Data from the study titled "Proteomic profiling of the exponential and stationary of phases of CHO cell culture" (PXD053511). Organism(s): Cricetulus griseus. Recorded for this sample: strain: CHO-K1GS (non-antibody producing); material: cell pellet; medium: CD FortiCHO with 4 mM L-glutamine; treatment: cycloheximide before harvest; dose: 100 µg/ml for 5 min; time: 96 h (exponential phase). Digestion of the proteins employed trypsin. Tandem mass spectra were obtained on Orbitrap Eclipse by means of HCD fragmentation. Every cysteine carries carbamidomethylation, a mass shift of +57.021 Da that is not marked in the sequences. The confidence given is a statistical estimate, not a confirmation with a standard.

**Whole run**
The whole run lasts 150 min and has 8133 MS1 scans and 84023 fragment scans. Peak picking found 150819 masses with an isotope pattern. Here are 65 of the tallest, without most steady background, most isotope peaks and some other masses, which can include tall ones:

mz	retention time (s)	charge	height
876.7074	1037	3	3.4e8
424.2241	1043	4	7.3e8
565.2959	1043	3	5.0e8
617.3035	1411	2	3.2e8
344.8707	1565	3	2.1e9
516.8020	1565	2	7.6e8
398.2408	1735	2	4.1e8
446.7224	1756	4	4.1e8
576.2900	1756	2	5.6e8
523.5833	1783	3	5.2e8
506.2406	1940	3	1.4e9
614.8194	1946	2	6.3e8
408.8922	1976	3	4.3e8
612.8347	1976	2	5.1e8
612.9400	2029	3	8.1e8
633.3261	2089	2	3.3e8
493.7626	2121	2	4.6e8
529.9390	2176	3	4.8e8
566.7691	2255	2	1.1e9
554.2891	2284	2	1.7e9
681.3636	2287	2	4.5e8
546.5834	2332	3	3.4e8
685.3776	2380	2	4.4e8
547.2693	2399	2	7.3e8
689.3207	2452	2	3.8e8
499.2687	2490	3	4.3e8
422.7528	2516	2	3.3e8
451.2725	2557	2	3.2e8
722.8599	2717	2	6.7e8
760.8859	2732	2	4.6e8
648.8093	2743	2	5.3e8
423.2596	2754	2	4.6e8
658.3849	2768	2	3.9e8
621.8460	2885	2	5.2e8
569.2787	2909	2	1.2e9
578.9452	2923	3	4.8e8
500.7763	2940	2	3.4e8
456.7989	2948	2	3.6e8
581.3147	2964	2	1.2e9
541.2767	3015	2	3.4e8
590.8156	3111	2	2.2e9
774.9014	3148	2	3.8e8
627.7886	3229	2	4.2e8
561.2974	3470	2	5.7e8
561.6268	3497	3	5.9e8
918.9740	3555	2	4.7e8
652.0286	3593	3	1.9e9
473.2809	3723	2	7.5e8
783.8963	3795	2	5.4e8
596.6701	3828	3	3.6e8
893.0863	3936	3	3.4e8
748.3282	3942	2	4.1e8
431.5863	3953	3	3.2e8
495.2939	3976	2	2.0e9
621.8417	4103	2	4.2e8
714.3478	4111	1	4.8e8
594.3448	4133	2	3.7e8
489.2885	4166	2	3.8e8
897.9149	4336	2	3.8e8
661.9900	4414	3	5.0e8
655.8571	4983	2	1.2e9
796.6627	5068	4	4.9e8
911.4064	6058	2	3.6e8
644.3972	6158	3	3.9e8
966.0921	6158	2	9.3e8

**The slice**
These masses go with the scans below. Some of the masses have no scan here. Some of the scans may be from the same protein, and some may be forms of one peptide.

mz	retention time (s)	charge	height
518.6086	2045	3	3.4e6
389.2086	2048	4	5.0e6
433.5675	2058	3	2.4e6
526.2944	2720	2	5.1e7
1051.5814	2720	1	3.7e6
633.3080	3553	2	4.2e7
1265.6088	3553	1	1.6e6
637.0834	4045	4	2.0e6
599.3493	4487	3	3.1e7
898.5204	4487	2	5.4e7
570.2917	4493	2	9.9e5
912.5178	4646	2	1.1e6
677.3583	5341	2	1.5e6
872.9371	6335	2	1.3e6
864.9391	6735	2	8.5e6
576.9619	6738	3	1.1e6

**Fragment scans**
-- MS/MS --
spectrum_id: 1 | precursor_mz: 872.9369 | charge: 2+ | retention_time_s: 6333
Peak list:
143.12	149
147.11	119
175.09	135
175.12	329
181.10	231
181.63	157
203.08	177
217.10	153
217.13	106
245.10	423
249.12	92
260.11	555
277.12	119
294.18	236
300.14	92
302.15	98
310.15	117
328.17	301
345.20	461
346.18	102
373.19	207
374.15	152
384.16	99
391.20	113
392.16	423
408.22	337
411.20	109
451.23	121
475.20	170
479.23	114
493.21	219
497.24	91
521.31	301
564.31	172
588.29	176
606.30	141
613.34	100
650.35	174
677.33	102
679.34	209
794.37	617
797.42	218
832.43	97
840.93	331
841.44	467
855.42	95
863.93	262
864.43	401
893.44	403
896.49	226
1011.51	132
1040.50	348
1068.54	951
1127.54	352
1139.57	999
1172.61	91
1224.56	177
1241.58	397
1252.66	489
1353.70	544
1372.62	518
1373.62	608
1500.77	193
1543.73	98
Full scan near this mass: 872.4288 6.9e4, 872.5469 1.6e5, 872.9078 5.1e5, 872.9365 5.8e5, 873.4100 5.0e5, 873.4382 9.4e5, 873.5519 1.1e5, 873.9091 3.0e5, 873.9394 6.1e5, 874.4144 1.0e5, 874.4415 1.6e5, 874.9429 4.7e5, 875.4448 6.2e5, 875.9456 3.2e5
Fragment ions:
* 147.11 = y1+ +K
* 294.18 = y2+ +F
* 408.22 = y3+ +N
* 521.31 = y4+ +L
* 650.35 = y5+ +E
* 797.42 = y6+ +F
* 896.49 = y7+ +V
* 1011.51 = y8+ +D
* 1068.54 = y9+ +G
* 1139.57 = y10+ +A
* 1252.66 = y11+ +L
* 1353.70 = y12+ +T
* 1500.77 = y13+ +F
* 245.10 = b2+ +M[Oxidation]P
* 392.16 = b3+ +F
* 493.21 = b4+ +T
* 606.30 = b5+ +L
* 677.33 = b6+ +A
* 1224.56 = b11+
* 391.20 = y3-NH3+
* 181.10 = b2-CH4SO+
* 328.17 = b3-CH4SO+
* 374.15 = b3-H2O+
* 475.20 = b4-H2O+
* 588.29 = b5-H2O+
* 613.34 = b6-CH4SO+
* 217.10 = a2+
* 840.93 = prec-CH4SO++
* 863.93 = prec-H2O++
* 249.12 = internal FT
* 277.12 = internal FE
* 346.18 = internal PFT
* 841.44 = prec-CH4SO++ iso1
* 864.43 = prec-H2O++ iso1
Matches:
#1 M[Oxidation]PFTLAGDVFELNFK (0.99)

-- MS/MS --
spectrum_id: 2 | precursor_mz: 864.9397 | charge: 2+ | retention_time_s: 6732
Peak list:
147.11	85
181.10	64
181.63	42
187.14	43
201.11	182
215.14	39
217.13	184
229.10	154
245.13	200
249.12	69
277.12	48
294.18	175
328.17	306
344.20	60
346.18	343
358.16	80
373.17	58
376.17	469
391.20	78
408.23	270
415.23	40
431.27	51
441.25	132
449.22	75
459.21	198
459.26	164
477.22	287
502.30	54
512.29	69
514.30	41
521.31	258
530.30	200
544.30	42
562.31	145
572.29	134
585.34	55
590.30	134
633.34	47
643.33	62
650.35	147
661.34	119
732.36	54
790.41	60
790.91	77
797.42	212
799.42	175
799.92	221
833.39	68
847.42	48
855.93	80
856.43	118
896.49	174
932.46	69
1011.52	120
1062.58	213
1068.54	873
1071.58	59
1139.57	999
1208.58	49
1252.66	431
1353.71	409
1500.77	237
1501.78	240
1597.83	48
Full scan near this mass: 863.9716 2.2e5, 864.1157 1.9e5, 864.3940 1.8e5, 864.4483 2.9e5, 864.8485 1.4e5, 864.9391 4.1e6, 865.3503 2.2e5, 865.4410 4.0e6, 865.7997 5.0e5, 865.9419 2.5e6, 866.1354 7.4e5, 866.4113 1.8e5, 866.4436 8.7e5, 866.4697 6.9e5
Against scan 1, the neutral mass is about 15.99 Da lighter. Shared peaks include scan 1's y6+, y7+, y8+, y9+, y10+, y11+, y12+ and y13+. Moved by the same mass: that scan's b2+ to 229.10, b3+ to 376.17, b4+ to 477.22, b5+ to 590.30, b6+ to 661.34.
Fragment ions:
* 147.11 = y1+ +K
* 294.18 = y2+ +F
* 408.23 = y3+ +N
* 521.31 = y4+ +L
* 650.35 = y5+ +E
* 797.42 = y6+ +F
* 896.49 = y7+ +V
* 1011.52 = y8+ +D
* 1068.54 = y9+ +G
* 1139.57 = y10+ +A
* 1252.66 = y11+ +L
* 1353.71 = y12+ +T
* 1500.77 = y13+ +F
* 1597.83 = y14+ +P
* 799.42 = y14++
* 229.10 = b2+ +MP
* 376.17 = b3+ +F
* 477.22 = b4+ +T
* 590.30 = b5+ +L
* 661.34 = b6+ +A
* 833.39 = b8+ +GD
* 932.46 = b9+ +V
* 1208.58 = b11+ +FE
* 391.20 = y3-NH3+
* 790.41 = y14-H2O++
* 358.16 = b3-H2O+
* 459.21 = b4-H2O+
* 572.29 = b5-H2O+
* 643.33 = b6-H2O+
* 201.11 = a2+
* 449.22 = a4+
* 562.31 = a5+
* 633.34 = a6+
* 855.93 = prec-H2O++
* 187.14 = internal TL-CO
* 215.14 = internal TL
* 217.13 = internal PF-CO
* 245.13 = internal PF
* 249.12 = internal FT
* 277.12 = internal FE
* 328.17 = internal PFT-H2O
* 346.18 = internal PFT
* 459.26 = internal PFTL
* 530.30 = internal PFTLA
* 790.91 = y14-H2O++ iso1
* 799.92 = y14++ iso1
* 856.43 = prec-H2O++ iso1
* 1501.78 = y13+ iso1
Matches:
#1 MPFTLAGDVFELNFK (0.99)

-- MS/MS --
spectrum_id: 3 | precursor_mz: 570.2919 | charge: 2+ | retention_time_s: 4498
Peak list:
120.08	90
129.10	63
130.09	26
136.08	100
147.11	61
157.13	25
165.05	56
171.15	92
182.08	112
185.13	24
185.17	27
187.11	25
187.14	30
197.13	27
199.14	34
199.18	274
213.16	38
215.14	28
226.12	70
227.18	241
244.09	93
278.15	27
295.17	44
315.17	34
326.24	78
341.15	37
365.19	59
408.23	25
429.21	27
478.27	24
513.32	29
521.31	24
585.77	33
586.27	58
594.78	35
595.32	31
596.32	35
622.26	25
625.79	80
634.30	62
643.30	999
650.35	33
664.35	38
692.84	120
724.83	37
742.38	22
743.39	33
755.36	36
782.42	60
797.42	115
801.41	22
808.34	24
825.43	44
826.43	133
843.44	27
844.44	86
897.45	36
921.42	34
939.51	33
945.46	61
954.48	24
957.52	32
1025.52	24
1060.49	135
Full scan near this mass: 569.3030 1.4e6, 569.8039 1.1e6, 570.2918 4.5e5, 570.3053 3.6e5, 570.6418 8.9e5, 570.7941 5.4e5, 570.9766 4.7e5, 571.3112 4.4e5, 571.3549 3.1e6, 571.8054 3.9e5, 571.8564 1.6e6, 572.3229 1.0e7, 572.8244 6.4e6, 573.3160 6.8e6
Relative to scan 2, this peptide measures about 589.30 Da lighter. Shared peaks include scan 2's y1+, y3+, y4+, y5+ and y6+. Shifted by that mass: that scan's b8+ to 244.09 (b3+ here).
Fragment ions:
* 147.11 = y1+ +K
* 408.23 = y3+ +NF
* 521.31 = y4+ +L
* 650.35 = y5+ +E
* 797.42 = y6+ +F
* 244.09 = b3+ +AGD
* 129.10 = y1-H2O+
* 130.09 = y1-NH3+
* 120.08 = F immonium
Matches:
#1 AGDVFELNFK (0.90)

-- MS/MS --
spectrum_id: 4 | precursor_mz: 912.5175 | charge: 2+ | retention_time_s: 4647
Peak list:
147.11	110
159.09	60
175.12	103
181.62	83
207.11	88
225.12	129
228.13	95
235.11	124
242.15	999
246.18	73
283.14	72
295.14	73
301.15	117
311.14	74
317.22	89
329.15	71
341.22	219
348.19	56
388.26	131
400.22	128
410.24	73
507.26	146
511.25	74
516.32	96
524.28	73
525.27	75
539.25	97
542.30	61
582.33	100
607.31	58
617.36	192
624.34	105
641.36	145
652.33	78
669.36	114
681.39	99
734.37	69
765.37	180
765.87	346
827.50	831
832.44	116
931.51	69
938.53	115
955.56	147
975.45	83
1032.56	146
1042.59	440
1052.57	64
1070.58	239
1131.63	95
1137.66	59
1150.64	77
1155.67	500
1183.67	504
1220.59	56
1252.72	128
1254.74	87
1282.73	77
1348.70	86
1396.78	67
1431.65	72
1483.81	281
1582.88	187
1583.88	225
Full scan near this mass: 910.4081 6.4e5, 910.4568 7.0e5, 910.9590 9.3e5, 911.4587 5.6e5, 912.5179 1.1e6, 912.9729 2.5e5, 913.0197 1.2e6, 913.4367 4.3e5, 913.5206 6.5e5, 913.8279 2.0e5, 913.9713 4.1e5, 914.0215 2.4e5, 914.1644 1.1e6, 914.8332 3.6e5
Fragment ions: no ion series assigned
Matches: not identified

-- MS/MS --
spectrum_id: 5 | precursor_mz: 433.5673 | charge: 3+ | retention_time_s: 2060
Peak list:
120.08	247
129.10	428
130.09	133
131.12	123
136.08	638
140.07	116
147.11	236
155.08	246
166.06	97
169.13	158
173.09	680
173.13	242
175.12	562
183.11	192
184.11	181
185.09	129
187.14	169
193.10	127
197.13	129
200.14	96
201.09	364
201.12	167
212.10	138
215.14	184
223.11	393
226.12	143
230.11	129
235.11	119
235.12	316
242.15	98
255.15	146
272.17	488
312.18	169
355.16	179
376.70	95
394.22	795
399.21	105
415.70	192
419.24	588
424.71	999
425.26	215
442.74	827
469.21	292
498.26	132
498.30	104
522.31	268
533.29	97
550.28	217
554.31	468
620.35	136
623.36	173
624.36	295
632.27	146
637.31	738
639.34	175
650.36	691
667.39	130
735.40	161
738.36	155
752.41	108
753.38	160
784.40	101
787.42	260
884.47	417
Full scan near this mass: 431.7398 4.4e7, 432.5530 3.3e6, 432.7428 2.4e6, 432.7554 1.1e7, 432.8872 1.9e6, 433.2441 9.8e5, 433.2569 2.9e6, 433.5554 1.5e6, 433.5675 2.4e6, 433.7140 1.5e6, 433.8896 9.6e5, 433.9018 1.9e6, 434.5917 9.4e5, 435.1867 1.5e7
Fragment ions:
* 175.12 = y1+ +R
* 522.31 = y4+ +TFV
* 650.36 = y5+ +Q
* 787.42 = y6+ +H
* 394.22 = y6++
* 884.47 = y7+ +P
* 442.74 = y7++
* 201.09 = b2+ +AE
* 173.09 = a2+
* 120.08 = F immonium
Matches:
#1 AELTPHQTFVR (0.99)

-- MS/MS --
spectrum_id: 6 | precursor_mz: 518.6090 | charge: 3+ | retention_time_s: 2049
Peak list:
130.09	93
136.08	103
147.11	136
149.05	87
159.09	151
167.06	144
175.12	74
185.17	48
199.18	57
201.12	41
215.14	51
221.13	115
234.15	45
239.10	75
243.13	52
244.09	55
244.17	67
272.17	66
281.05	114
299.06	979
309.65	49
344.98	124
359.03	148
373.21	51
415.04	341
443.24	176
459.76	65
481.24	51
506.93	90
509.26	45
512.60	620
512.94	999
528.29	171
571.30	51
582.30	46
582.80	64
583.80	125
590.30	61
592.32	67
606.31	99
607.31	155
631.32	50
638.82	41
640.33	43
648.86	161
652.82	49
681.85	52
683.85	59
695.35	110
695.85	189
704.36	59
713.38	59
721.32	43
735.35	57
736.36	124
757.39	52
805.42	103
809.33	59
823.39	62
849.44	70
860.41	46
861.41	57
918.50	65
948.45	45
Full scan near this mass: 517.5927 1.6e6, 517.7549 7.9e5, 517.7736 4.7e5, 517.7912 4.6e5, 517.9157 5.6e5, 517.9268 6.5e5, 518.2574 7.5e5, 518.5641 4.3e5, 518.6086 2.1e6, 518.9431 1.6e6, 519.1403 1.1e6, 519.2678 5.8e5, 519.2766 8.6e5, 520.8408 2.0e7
Fragment ions:
* 147.11 = y1+ +K
* 373.21 = y3+ +PE
* 805.42 = y6+ +FRE
* 918.50 = y7+ +L
* 459.76 = y7++
* 528.29 = y8++ +H
* 592.32 = y9++ +Q
* 648.86 = y10++ +I
* 713.38 = y11++ +E
* 704.36 = b11++
* 130.09 = y1-NH3+
* 583.80 = y9-NH3++
* 481.24 = b4-H2O+
* 309.65 = b5-H2O++
* 582.30 = b9-H2O++
* 582.80 = b9-NH3++
* 631.32 = b10-NH3++
* 695.35 = b11-H2O++
* 695.85 = b11-NH3++
* 512.60 = prec-H2O+++
* 512.94 = prec-NH3+++
* 215.14 = internal EI-CO
* 243.13 = internal EI
Matches:
#1 QEIQHLFREPEK (0.99)

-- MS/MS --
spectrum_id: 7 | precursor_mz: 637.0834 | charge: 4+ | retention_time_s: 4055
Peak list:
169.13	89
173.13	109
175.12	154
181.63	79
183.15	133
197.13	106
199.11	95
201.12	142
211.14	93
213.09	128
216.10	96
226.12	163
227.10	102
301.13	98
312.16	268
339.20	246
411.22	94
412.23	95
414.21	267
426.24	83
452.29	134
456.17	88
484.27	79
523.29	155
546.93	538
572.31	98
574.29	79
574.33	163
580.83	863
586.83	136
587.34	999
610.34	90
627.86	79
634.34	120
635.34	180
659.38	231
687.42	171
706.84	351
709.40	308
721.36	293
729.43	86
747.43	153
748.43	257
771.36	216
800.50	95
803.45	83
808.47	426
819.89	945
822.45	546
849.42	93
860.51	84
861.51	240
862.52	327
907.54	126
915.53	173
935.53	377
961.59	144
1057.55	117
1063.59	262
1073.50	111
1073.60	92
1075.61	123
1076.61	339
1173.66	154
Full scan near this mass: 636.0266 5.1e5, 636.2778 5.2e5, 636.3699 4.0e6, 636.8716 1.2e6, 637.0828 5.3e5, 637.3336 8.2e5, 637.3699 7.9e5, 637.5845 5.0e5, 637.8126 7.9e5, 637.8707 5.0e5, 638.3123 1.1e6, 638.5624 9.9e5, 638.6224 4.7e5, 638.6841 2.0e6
Fragment ions:
* 175.12 = y1+ +R
* 729.43 = y6+
* 484.27 = y8++ +TH
* 706.84 = y13++
* 771.36 = y14++ +E
* 819.89 = y15++ +P
* 546.93 = y15+++
* 301.13 = b2+ +YH
* 414.21 = b3+ +I
* 610.34 = b5+ +PV
* 709.40 = b6+ +V
* 808.47 = b7+ +V
* 907.54 = b8+ +V
* 1057.55 = y20-H2O++
* 216.10 = internal GSA
Matches:
#1 YHIPVVVVPEGSAS[Formyl]DTHEQAILR (0.40)
#2 YHIPVVVVPEGS[Formyl]ASDTHEQAILR (0.40)
The peaks do not settle the modification site.

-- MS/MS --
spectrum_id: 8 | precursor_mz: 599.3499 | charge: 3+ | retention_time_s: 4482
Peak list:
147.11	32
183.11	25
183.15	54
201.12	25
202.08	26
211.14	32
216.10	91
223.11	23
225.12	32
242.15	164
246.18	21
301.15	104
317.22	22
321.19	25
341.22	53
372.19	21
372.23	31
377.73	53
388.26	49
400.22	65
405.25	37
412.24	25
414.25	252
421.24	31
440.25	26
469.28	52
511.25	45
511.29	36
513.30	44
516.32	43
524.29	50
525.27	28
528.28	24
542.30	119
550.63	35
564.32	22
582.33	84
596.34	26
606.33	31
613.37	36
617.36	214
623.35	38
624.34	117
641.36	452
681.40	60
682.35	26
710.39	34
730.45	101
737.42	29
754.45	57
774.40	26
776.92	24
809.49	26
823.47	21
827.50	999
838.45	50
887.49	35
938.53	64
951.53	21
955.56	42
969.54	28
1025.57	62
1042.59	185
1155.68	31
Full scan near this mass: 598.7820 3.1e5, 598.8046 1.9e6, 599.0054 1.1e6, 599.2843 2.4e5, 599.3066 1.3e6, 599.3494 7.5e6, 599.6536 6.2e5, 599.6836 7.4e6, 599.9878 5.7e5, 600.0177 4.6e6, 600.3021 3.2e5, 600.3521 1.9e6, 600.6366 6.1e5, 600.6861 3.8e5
Fragment ions:
* 147.11 = y1+ +K
* 246.18 = y2+ +V
* 317.22 = y3+ +A
* 388.26 = y4+ +A
* 516.32 = y5+ +Q
* 617.36 = y6+ +T
* 730.45 = y7+ +L
* 827.50 = y8+ +P
* 414.25 = y8++
* 955.56 = y9+ +Q
* 1042.59 = y10+ +S
* 1155.68 = y11+ +L
* 242.15 = b2+ +LQ
* 341.22 = b3+ +V
* 542.30 = b5+ +SN
* 641.36 = b6+ +V
* 754.45 = b7+ +L
* 969.54 = b9+ +SQ
* 809.49 = y8-H2O+
* 405.25 = y8-H2O++
* 938.53 = y9-NH3+
* 469.28 = y9-H2O++
* 1025.57 = y10-NH3+
* 225.12 = b2-NH3+
* 524.29 = b5-H2O+
* 525.27 = b5-NH3+
* 623.35 = b6-H2O+
* 624.34 = b6-NH3+
* 737.42 = b7-NH3+
* 823.47 = b8-H2O+
* 951.53 = b9-H2O+
* 613.37 = a6+
* 183.11 = internal LS-H2O
* 183.15 = internal PL-CO
* 201.12 = internal LS
* 202.08 = internal SN
* 211.14 = internal PL
* 216.10 = internal SQ
* 301.15 = internal VSN
* 372.19 = internal TQAA
* 400.22 = internal VSNV
* 440.25 = internal QPLT
* 511.29 = internal PLTQA
* 582.33 = internal PLTQAA
Matches:
#1 LQVSNVLSQPLTQAAVK (0.99)

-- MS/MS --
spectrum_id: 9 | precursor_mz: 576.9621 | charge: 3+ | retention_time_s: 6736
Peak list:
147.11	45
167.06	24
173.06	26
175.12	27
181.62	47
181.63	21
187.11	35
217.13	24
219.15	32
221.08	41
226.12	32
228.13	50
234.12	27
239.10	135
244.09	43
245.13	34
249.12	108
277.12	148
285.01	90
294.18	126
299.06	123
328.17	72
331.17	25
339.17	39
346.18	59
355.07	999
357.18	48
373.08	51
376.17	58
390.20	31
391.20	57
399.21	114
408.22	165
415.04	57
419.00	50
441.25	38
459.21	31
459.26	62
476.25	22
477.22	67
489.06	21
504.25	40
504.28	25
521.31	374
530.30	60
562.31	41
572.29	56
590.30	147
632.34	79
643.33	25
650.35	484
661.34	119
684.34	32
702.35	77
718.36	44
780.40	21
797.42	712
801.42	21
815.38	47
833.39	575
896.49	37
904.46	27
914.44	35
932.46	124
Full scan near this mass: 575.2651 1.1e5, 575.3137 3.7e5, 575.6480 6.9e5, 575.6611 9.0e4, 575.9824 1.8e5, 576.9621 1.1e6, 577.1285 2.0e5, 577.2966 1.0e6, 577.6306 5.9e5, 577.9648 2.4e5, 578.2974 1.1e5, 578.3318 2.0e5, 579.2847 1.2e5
Same neutral mass as scan 2, at another charge and at about the same time. Recurring here: that scan's b9+, y1+, y2+, y3+, y4+, y5+, y6+ and y7+.
Fragment ions:
* 147.11 = y1+ +K
* 294.18 = y2+ +F
* 408.22 = y3+ +N
* 521.31 = y4+ +L
* 650.35 = y5+ +E
* 797.42 = y6+ +F
* 399.21 = y6++
* 896.49 = y7+ +V
* 376.17 = b3+ +MPF
* 477.22 = b4+ +T
* 590.30 = b5+ +L
* 661.34 = b6+ +A
* 718.36 = b7+ +G
* 833.39 = b8+ +D
* 932.46 = b9+ +V
* 391.20 = y3-NH3+
* 504.28 = y4-NH3+
* 632.34 = y5-H2O+
* 780.40 = y6-NH3+
* 390.20 = y6-H2O++
* 459.21 = b4-H2O+
* 572.29 = b5-H2O+
* 643.33 = b6-H2O+
* 815.38 = b8-H2O+
* 914.44 = b9-H2O+
* 562.31 = a5+
* 904.46 = a9+
* 173.06 = internal GD
* 217.13 = internal PF-CO
* 228.13 = internal LN
* 244.09 = internal AGD
* 245.13 = internal PF
* 249.12 = internal FT
* 277.12 = internal FE
* 328.17 = internal PFT-H2O
* 339.17 = internal ELN-H2O
* 346.18 = internal PFT
* 357.18 = internal ELN
* 459.26 = internal PFTL
* 504.25 = internal FELN
* 530.30 = internal PFTLA
Matches:
#1 MPFTLAGDVFELNFK (0.98)

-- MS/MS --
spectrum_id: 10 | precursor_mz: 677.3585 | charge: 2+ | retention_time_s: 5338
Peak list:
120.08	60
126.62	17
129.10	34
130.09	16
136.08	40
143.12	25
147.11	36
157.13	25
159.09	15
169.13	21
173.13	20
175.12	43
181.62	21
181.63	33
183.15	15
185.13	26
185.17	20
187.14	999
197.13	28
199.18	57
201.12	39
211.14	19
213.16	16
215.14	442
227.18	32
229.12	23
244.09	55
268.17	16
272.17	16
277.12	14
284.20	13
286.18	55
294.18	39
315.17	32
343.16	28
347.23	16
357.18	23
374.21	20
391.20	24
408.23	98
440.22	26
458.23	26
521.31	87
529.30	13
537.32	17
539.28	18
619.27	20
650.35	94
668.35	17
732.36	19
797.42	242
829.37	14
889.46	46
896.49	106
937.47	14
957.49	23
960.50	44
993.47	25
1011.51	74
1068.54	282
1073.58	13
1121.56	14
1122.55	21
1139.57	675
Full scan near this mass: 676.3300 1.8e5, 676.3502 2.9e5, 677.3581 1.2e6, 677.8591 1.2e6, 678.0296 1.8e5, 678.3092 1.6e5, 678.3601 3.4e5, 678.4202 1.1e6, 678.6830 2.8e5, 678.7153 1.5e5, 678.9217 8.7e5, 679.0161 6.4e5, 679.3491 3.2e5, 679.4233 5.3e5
Against scan 3, this peptide measures about 214.13 Da heavier. Recurring here: that scan's y1+, y3+, y4+, y5+ and y6+. Shifted by that mass: scan 3's b3+ to 458.23 (b5+ here).
Fragment ions:
* 147.11 = y1+ +K
* 294.18 = y2+ +F
* 408.23 = y3+ +N
* 521.31 = y4+ +L
* 650.35 = y5+ +E
* 797.42 = y6+ +F
* 896.49 = y7+ +V
* 1011.51 = y8+ +D
* 1068.54 = y9+ +G
* 1139.57 = y10+ +A
* 215.14 = b2+ +TL
* 286.18 = b3+ +A
* 458.23 = b5+ +GD
* 129.10 = y1-H2O+
* 130.09 = y1-NH3+
* 391.20 = y3-NH3+
* 1121.56 = y10-H2O+
* 1122.55 = y10-NH3+
* 197.13 = b2-H2O+
* 268.17 = b3-H2O+
* 440.22 = b5-H2O+
* 539.28 = b6-H2O+
* 187.14 = a2+
* 668.35 = prec-H2O++
* 157.13 = internal LA-CO
* 185.13 = internal LA
* 244.09 = internal AGD
* 277.12 = internal FE
* 343.16 = internal AGDV
* 357.18 = internal ELN
* 120.08 = F immonium
Matches:
#1 TLAGDVFELNFK (0.99)

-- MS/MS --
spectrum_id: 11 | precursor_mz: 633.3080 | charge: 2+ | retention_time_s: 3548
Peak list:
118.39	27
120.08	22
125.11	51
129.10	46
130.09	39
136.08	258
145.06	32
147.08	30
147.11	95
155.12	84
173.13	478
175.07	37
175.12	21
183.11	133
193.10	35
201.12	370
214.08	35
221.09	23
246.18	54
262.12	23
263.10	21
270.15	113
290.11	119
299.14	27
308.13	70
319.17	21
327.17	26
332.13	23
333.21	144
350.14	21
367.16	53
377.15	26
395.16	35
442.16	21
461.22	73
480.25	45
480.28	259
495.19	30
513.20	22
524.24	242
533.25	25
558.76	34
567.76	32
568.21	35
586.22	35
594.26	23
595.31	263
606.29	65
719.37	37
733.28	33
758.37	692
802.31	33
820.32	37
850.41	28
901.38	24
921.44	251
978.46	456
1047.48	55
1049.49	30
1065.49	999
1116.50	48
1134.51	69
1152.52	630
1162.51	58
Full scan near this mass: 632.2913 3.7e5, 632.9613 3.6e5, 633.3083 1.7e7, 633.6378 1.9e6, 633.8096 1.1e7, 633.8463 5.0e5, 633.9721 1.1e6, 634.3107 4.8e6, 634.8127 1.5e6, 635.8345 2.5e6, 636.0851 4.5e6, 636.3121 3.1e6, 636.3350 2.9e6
Fragment ions:
* 147.11 = y1+ +K
* 246.18 = y2+ +V
* 333.21 = y3+ +S
* 480.28 = y4+ +F
* 595.31 = y5+ +D
* 758.37 = y6+ +Y
* 921.44 = y7+ +Y
* 461.22 = y7++
* 978.46 = y8+ +G
* 1065.49 = y9+ +S
* 533.25 = y9++
* 1152.52 = y10+ +S
* 201.12 = b2+ +LS
* 129.10 = y1-H2O+
* 130.09 = y1-NH3+
* 1047.48 = y9-H2O+
* 524.24 = y9-H2O++
* 1134.51 = y10-H2O+
* 567.76 = y10-H2O++
* 183.11 = b2-H2O+
* 270.15 = b3-H2O+
* 327.17 = b4-H2O+
* 173.13 = a2+
* 145.06 = internal SG
* 147.08 = internal SS-CO
* 175.07 = internal SS
* 193.10 = internal GY-CO
* 221.09 = internal GY
* 263.10 = internal DF
* 290.11 = internal SGY-H2O
* 308.13 = internal SGY
* 332.13 = internal DFS-H2O
* 350.14 = internal DFS
* 395.16 = internal SSGY
* 442.16 = internal YYD
* 513.20 = internal YDFS
* 120.08 = F immonium
* 136.08 = Y immonium
Matches:
#1 LSSGYYDFSVK (0.99)
Further peaks fit a co-eluting peptide: HPEGIVSEAEMLSSQER [z=3] - y1+ 175.12, y5+ 606.29, y6+ 719.37, y7+ 850.41, b10+ 1049.49

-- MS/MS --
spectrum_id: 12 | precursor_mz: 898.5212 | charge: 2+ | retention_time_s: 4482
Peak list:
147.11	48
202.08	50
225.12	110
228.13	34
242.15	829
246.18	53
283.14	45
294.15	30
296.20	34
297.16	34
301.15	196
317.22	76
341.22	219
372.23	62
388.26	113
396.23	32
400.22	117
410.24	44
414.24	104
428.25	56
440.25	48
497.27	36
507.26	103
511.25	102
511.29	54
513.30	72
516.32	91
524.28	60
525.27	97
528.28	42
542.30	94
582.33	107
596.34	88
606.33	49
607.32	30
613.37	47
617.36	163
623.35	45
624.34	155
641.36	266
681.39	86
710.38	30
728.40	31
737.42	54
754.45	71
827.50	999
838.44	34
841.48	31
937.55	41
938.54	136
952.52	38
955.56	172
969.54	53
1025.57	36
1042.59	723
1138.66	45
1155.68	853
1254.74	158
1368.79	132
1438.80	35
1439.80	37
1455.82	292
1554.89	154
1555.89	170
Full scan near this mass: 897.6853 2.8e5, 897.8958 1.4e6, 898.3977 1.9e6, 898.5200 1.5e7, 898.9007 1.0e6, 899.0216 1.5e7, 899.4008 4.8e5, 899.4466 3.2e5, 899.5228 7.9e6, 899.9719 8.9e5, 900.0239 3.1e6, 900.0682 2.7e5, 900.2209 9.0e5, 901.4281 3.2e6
Same neutral mass as scan 8, in a different charge state and at about the same time. Shared peaks include that scan's y3+, y4+, y5+, y6+, y8+, y9+, y10+ and y11+.
Fragment ions:
* 147.11 = y1+ +K
* 246.18 = y2+ +V
* 317.22 = y3+ +A
* 388.26 = y4+ +A
* 516.32 = y5+ +Q
* 617.36 = y6+ +T
* 827.50 = y8+ +PL
* 955.56 = y9+ +Q
* 1042.59 = y10+ +S
* 1155.68 = y11+ +L
* 1254.74 = y12+ +V
* 1368.79 = y13+ +N
* 1455.82 = y14+ +S
* 1554.89 = y15+ +V
* 242.15 = b2+ +LQ
* 341.22 = b3+ +V
* 428.25 = b4+ +S
* 542.30 = b5+ +N
* 641.36 = b6+ +V
* 754.45 = b7+ +L
* 841.48 = b8+ +S
* 969.54 = b9+ +Q
* 937.55 = y9-H2O+
* 938.54 = y9-NH3+
* 1025.57 = y10-NH3+
* 1138.66 = y11-NH3+
* 1438.80 = y14-NH3+
* 225.12 = b2-NH3+
* 410.24 = b4-H2O+
* 524.28 = b5-H2O+
* 525.27 = b5-NH3+
* 623.35 = b6-H2O+
* 624.34 = b6-NH3+
* 737.42 = b7-NH3+
* 952.52 = b9-NH3+
* 613.37 = a6+
* 202.08 = internal SN
* 228.13 = internal QV
* 283.14 = internal VSN-H2O
* 301.15 = internal VSN
* 400.22 = internal VSNV
* 414.24 = internal SNVL
* 440.25 = internal QPLT
* 511.29 = internal PLTQA
* 582.33 = internal PLTQAA
* 1439.80 = y14-NH3+ iso1
* 1555.89 = y15+ iso1
Matches:
#1 LQVSNVLSQPLTQAAVK (0.99)

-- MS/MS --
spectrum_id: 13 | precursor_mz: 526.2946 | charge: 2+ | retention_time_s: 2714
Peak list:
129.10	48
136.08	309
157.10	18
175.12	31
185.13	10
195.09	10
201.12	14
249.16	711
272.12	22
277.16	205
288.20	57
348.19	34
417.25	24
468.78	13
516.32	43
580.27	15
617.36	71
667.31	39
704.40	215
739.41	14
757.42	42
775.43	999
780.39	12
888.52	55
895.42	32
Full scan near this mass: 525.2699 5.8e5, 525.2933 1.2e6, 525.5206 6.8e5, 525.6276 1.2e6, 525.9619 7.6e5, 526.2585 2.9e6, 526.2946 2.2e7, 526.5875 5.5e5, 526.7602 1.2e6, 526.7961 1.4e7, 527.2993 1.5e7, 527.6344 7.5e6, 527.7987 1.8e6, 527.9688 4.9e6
Fragment ions:
* 175.12 = y1+ +R
* 288.20 = y2+ +L
* 417.25 = y3+ +E
* 516.32 = y4+ +V
* 617.36 = y5+ +T
* 704.40 = y6+ +S
* 775.43 = y7+ +A
* 888.52 = y8+ +I
* 277.16 = b2+ +YI
* 348.19 = b3+ +A
* 757.42 = y7-H2O+
* 249.16 = a2+
* 185.13 = internal IA
* 201.12 = internal TV
* 136.08 = Y immonium
Matches:
#1 YIASTVELR (0.99)
Further peaks fit a co-eluting peptide: GVDLSGNDFK [z=2] - b2+ 157.10, b3+ 272.12, y5+ 580.27, y6+ 667.31, y7+ 780.39, y8+ 895.42

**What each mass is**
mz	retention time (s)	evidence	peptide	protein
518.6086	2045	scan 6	QEIQHLFREPEK	Rpn2
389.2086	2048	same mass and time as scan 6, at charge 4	QEIQHLFREPEK	Rpn2
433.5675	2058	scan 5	AELTPHQTFVR	Rpn2
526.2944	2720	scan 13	YIASTVELR	Rpn2
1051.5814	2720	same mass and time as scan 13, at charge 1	YIASTVELR	Rpn2
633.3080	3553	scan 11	LSSGYYDFSVK	Rpn2
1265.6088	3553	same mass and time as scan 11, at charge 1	LSSGYYDFSVK	Rpn2
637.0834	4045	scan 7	YHIPVVVVPEGSAS[Formyl]DTHEQAILR (site uncertain)	Rpn2
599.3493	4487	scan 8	LQVSNVLSQPLTQAAVK	Rpn2
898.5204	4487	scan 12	LQVSNVLSQPLTQAAVK	Rpn2
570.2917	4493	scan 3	AGDVFELNFK	Rpn2
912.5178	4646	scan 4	no label	-
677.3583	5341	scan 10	TLAGDVFELNFK	Rpn2
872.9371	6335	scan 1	M[Oxidation]PFTLAGDVFELNFK	Rpn2
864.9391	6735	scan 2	MPFTLAGDVFELNFK	Rpn2
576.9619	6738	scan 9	MPFTLAGDVFELNFK	Rpn2

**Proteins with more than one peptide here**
- Scans 1, 2, 3, 5, 6, 7, 8, 9, 10, 11, 12 and 13: 9 peptides of Dolichyl-diphosphooligosaccharide--protein glycosyltransferase subunit 2 (Rpn2, A0A9J7G620). These scans cover residues 267-306, 324-338, 342-352, 359-367, 428-438 and 525-536 of its 660 residues.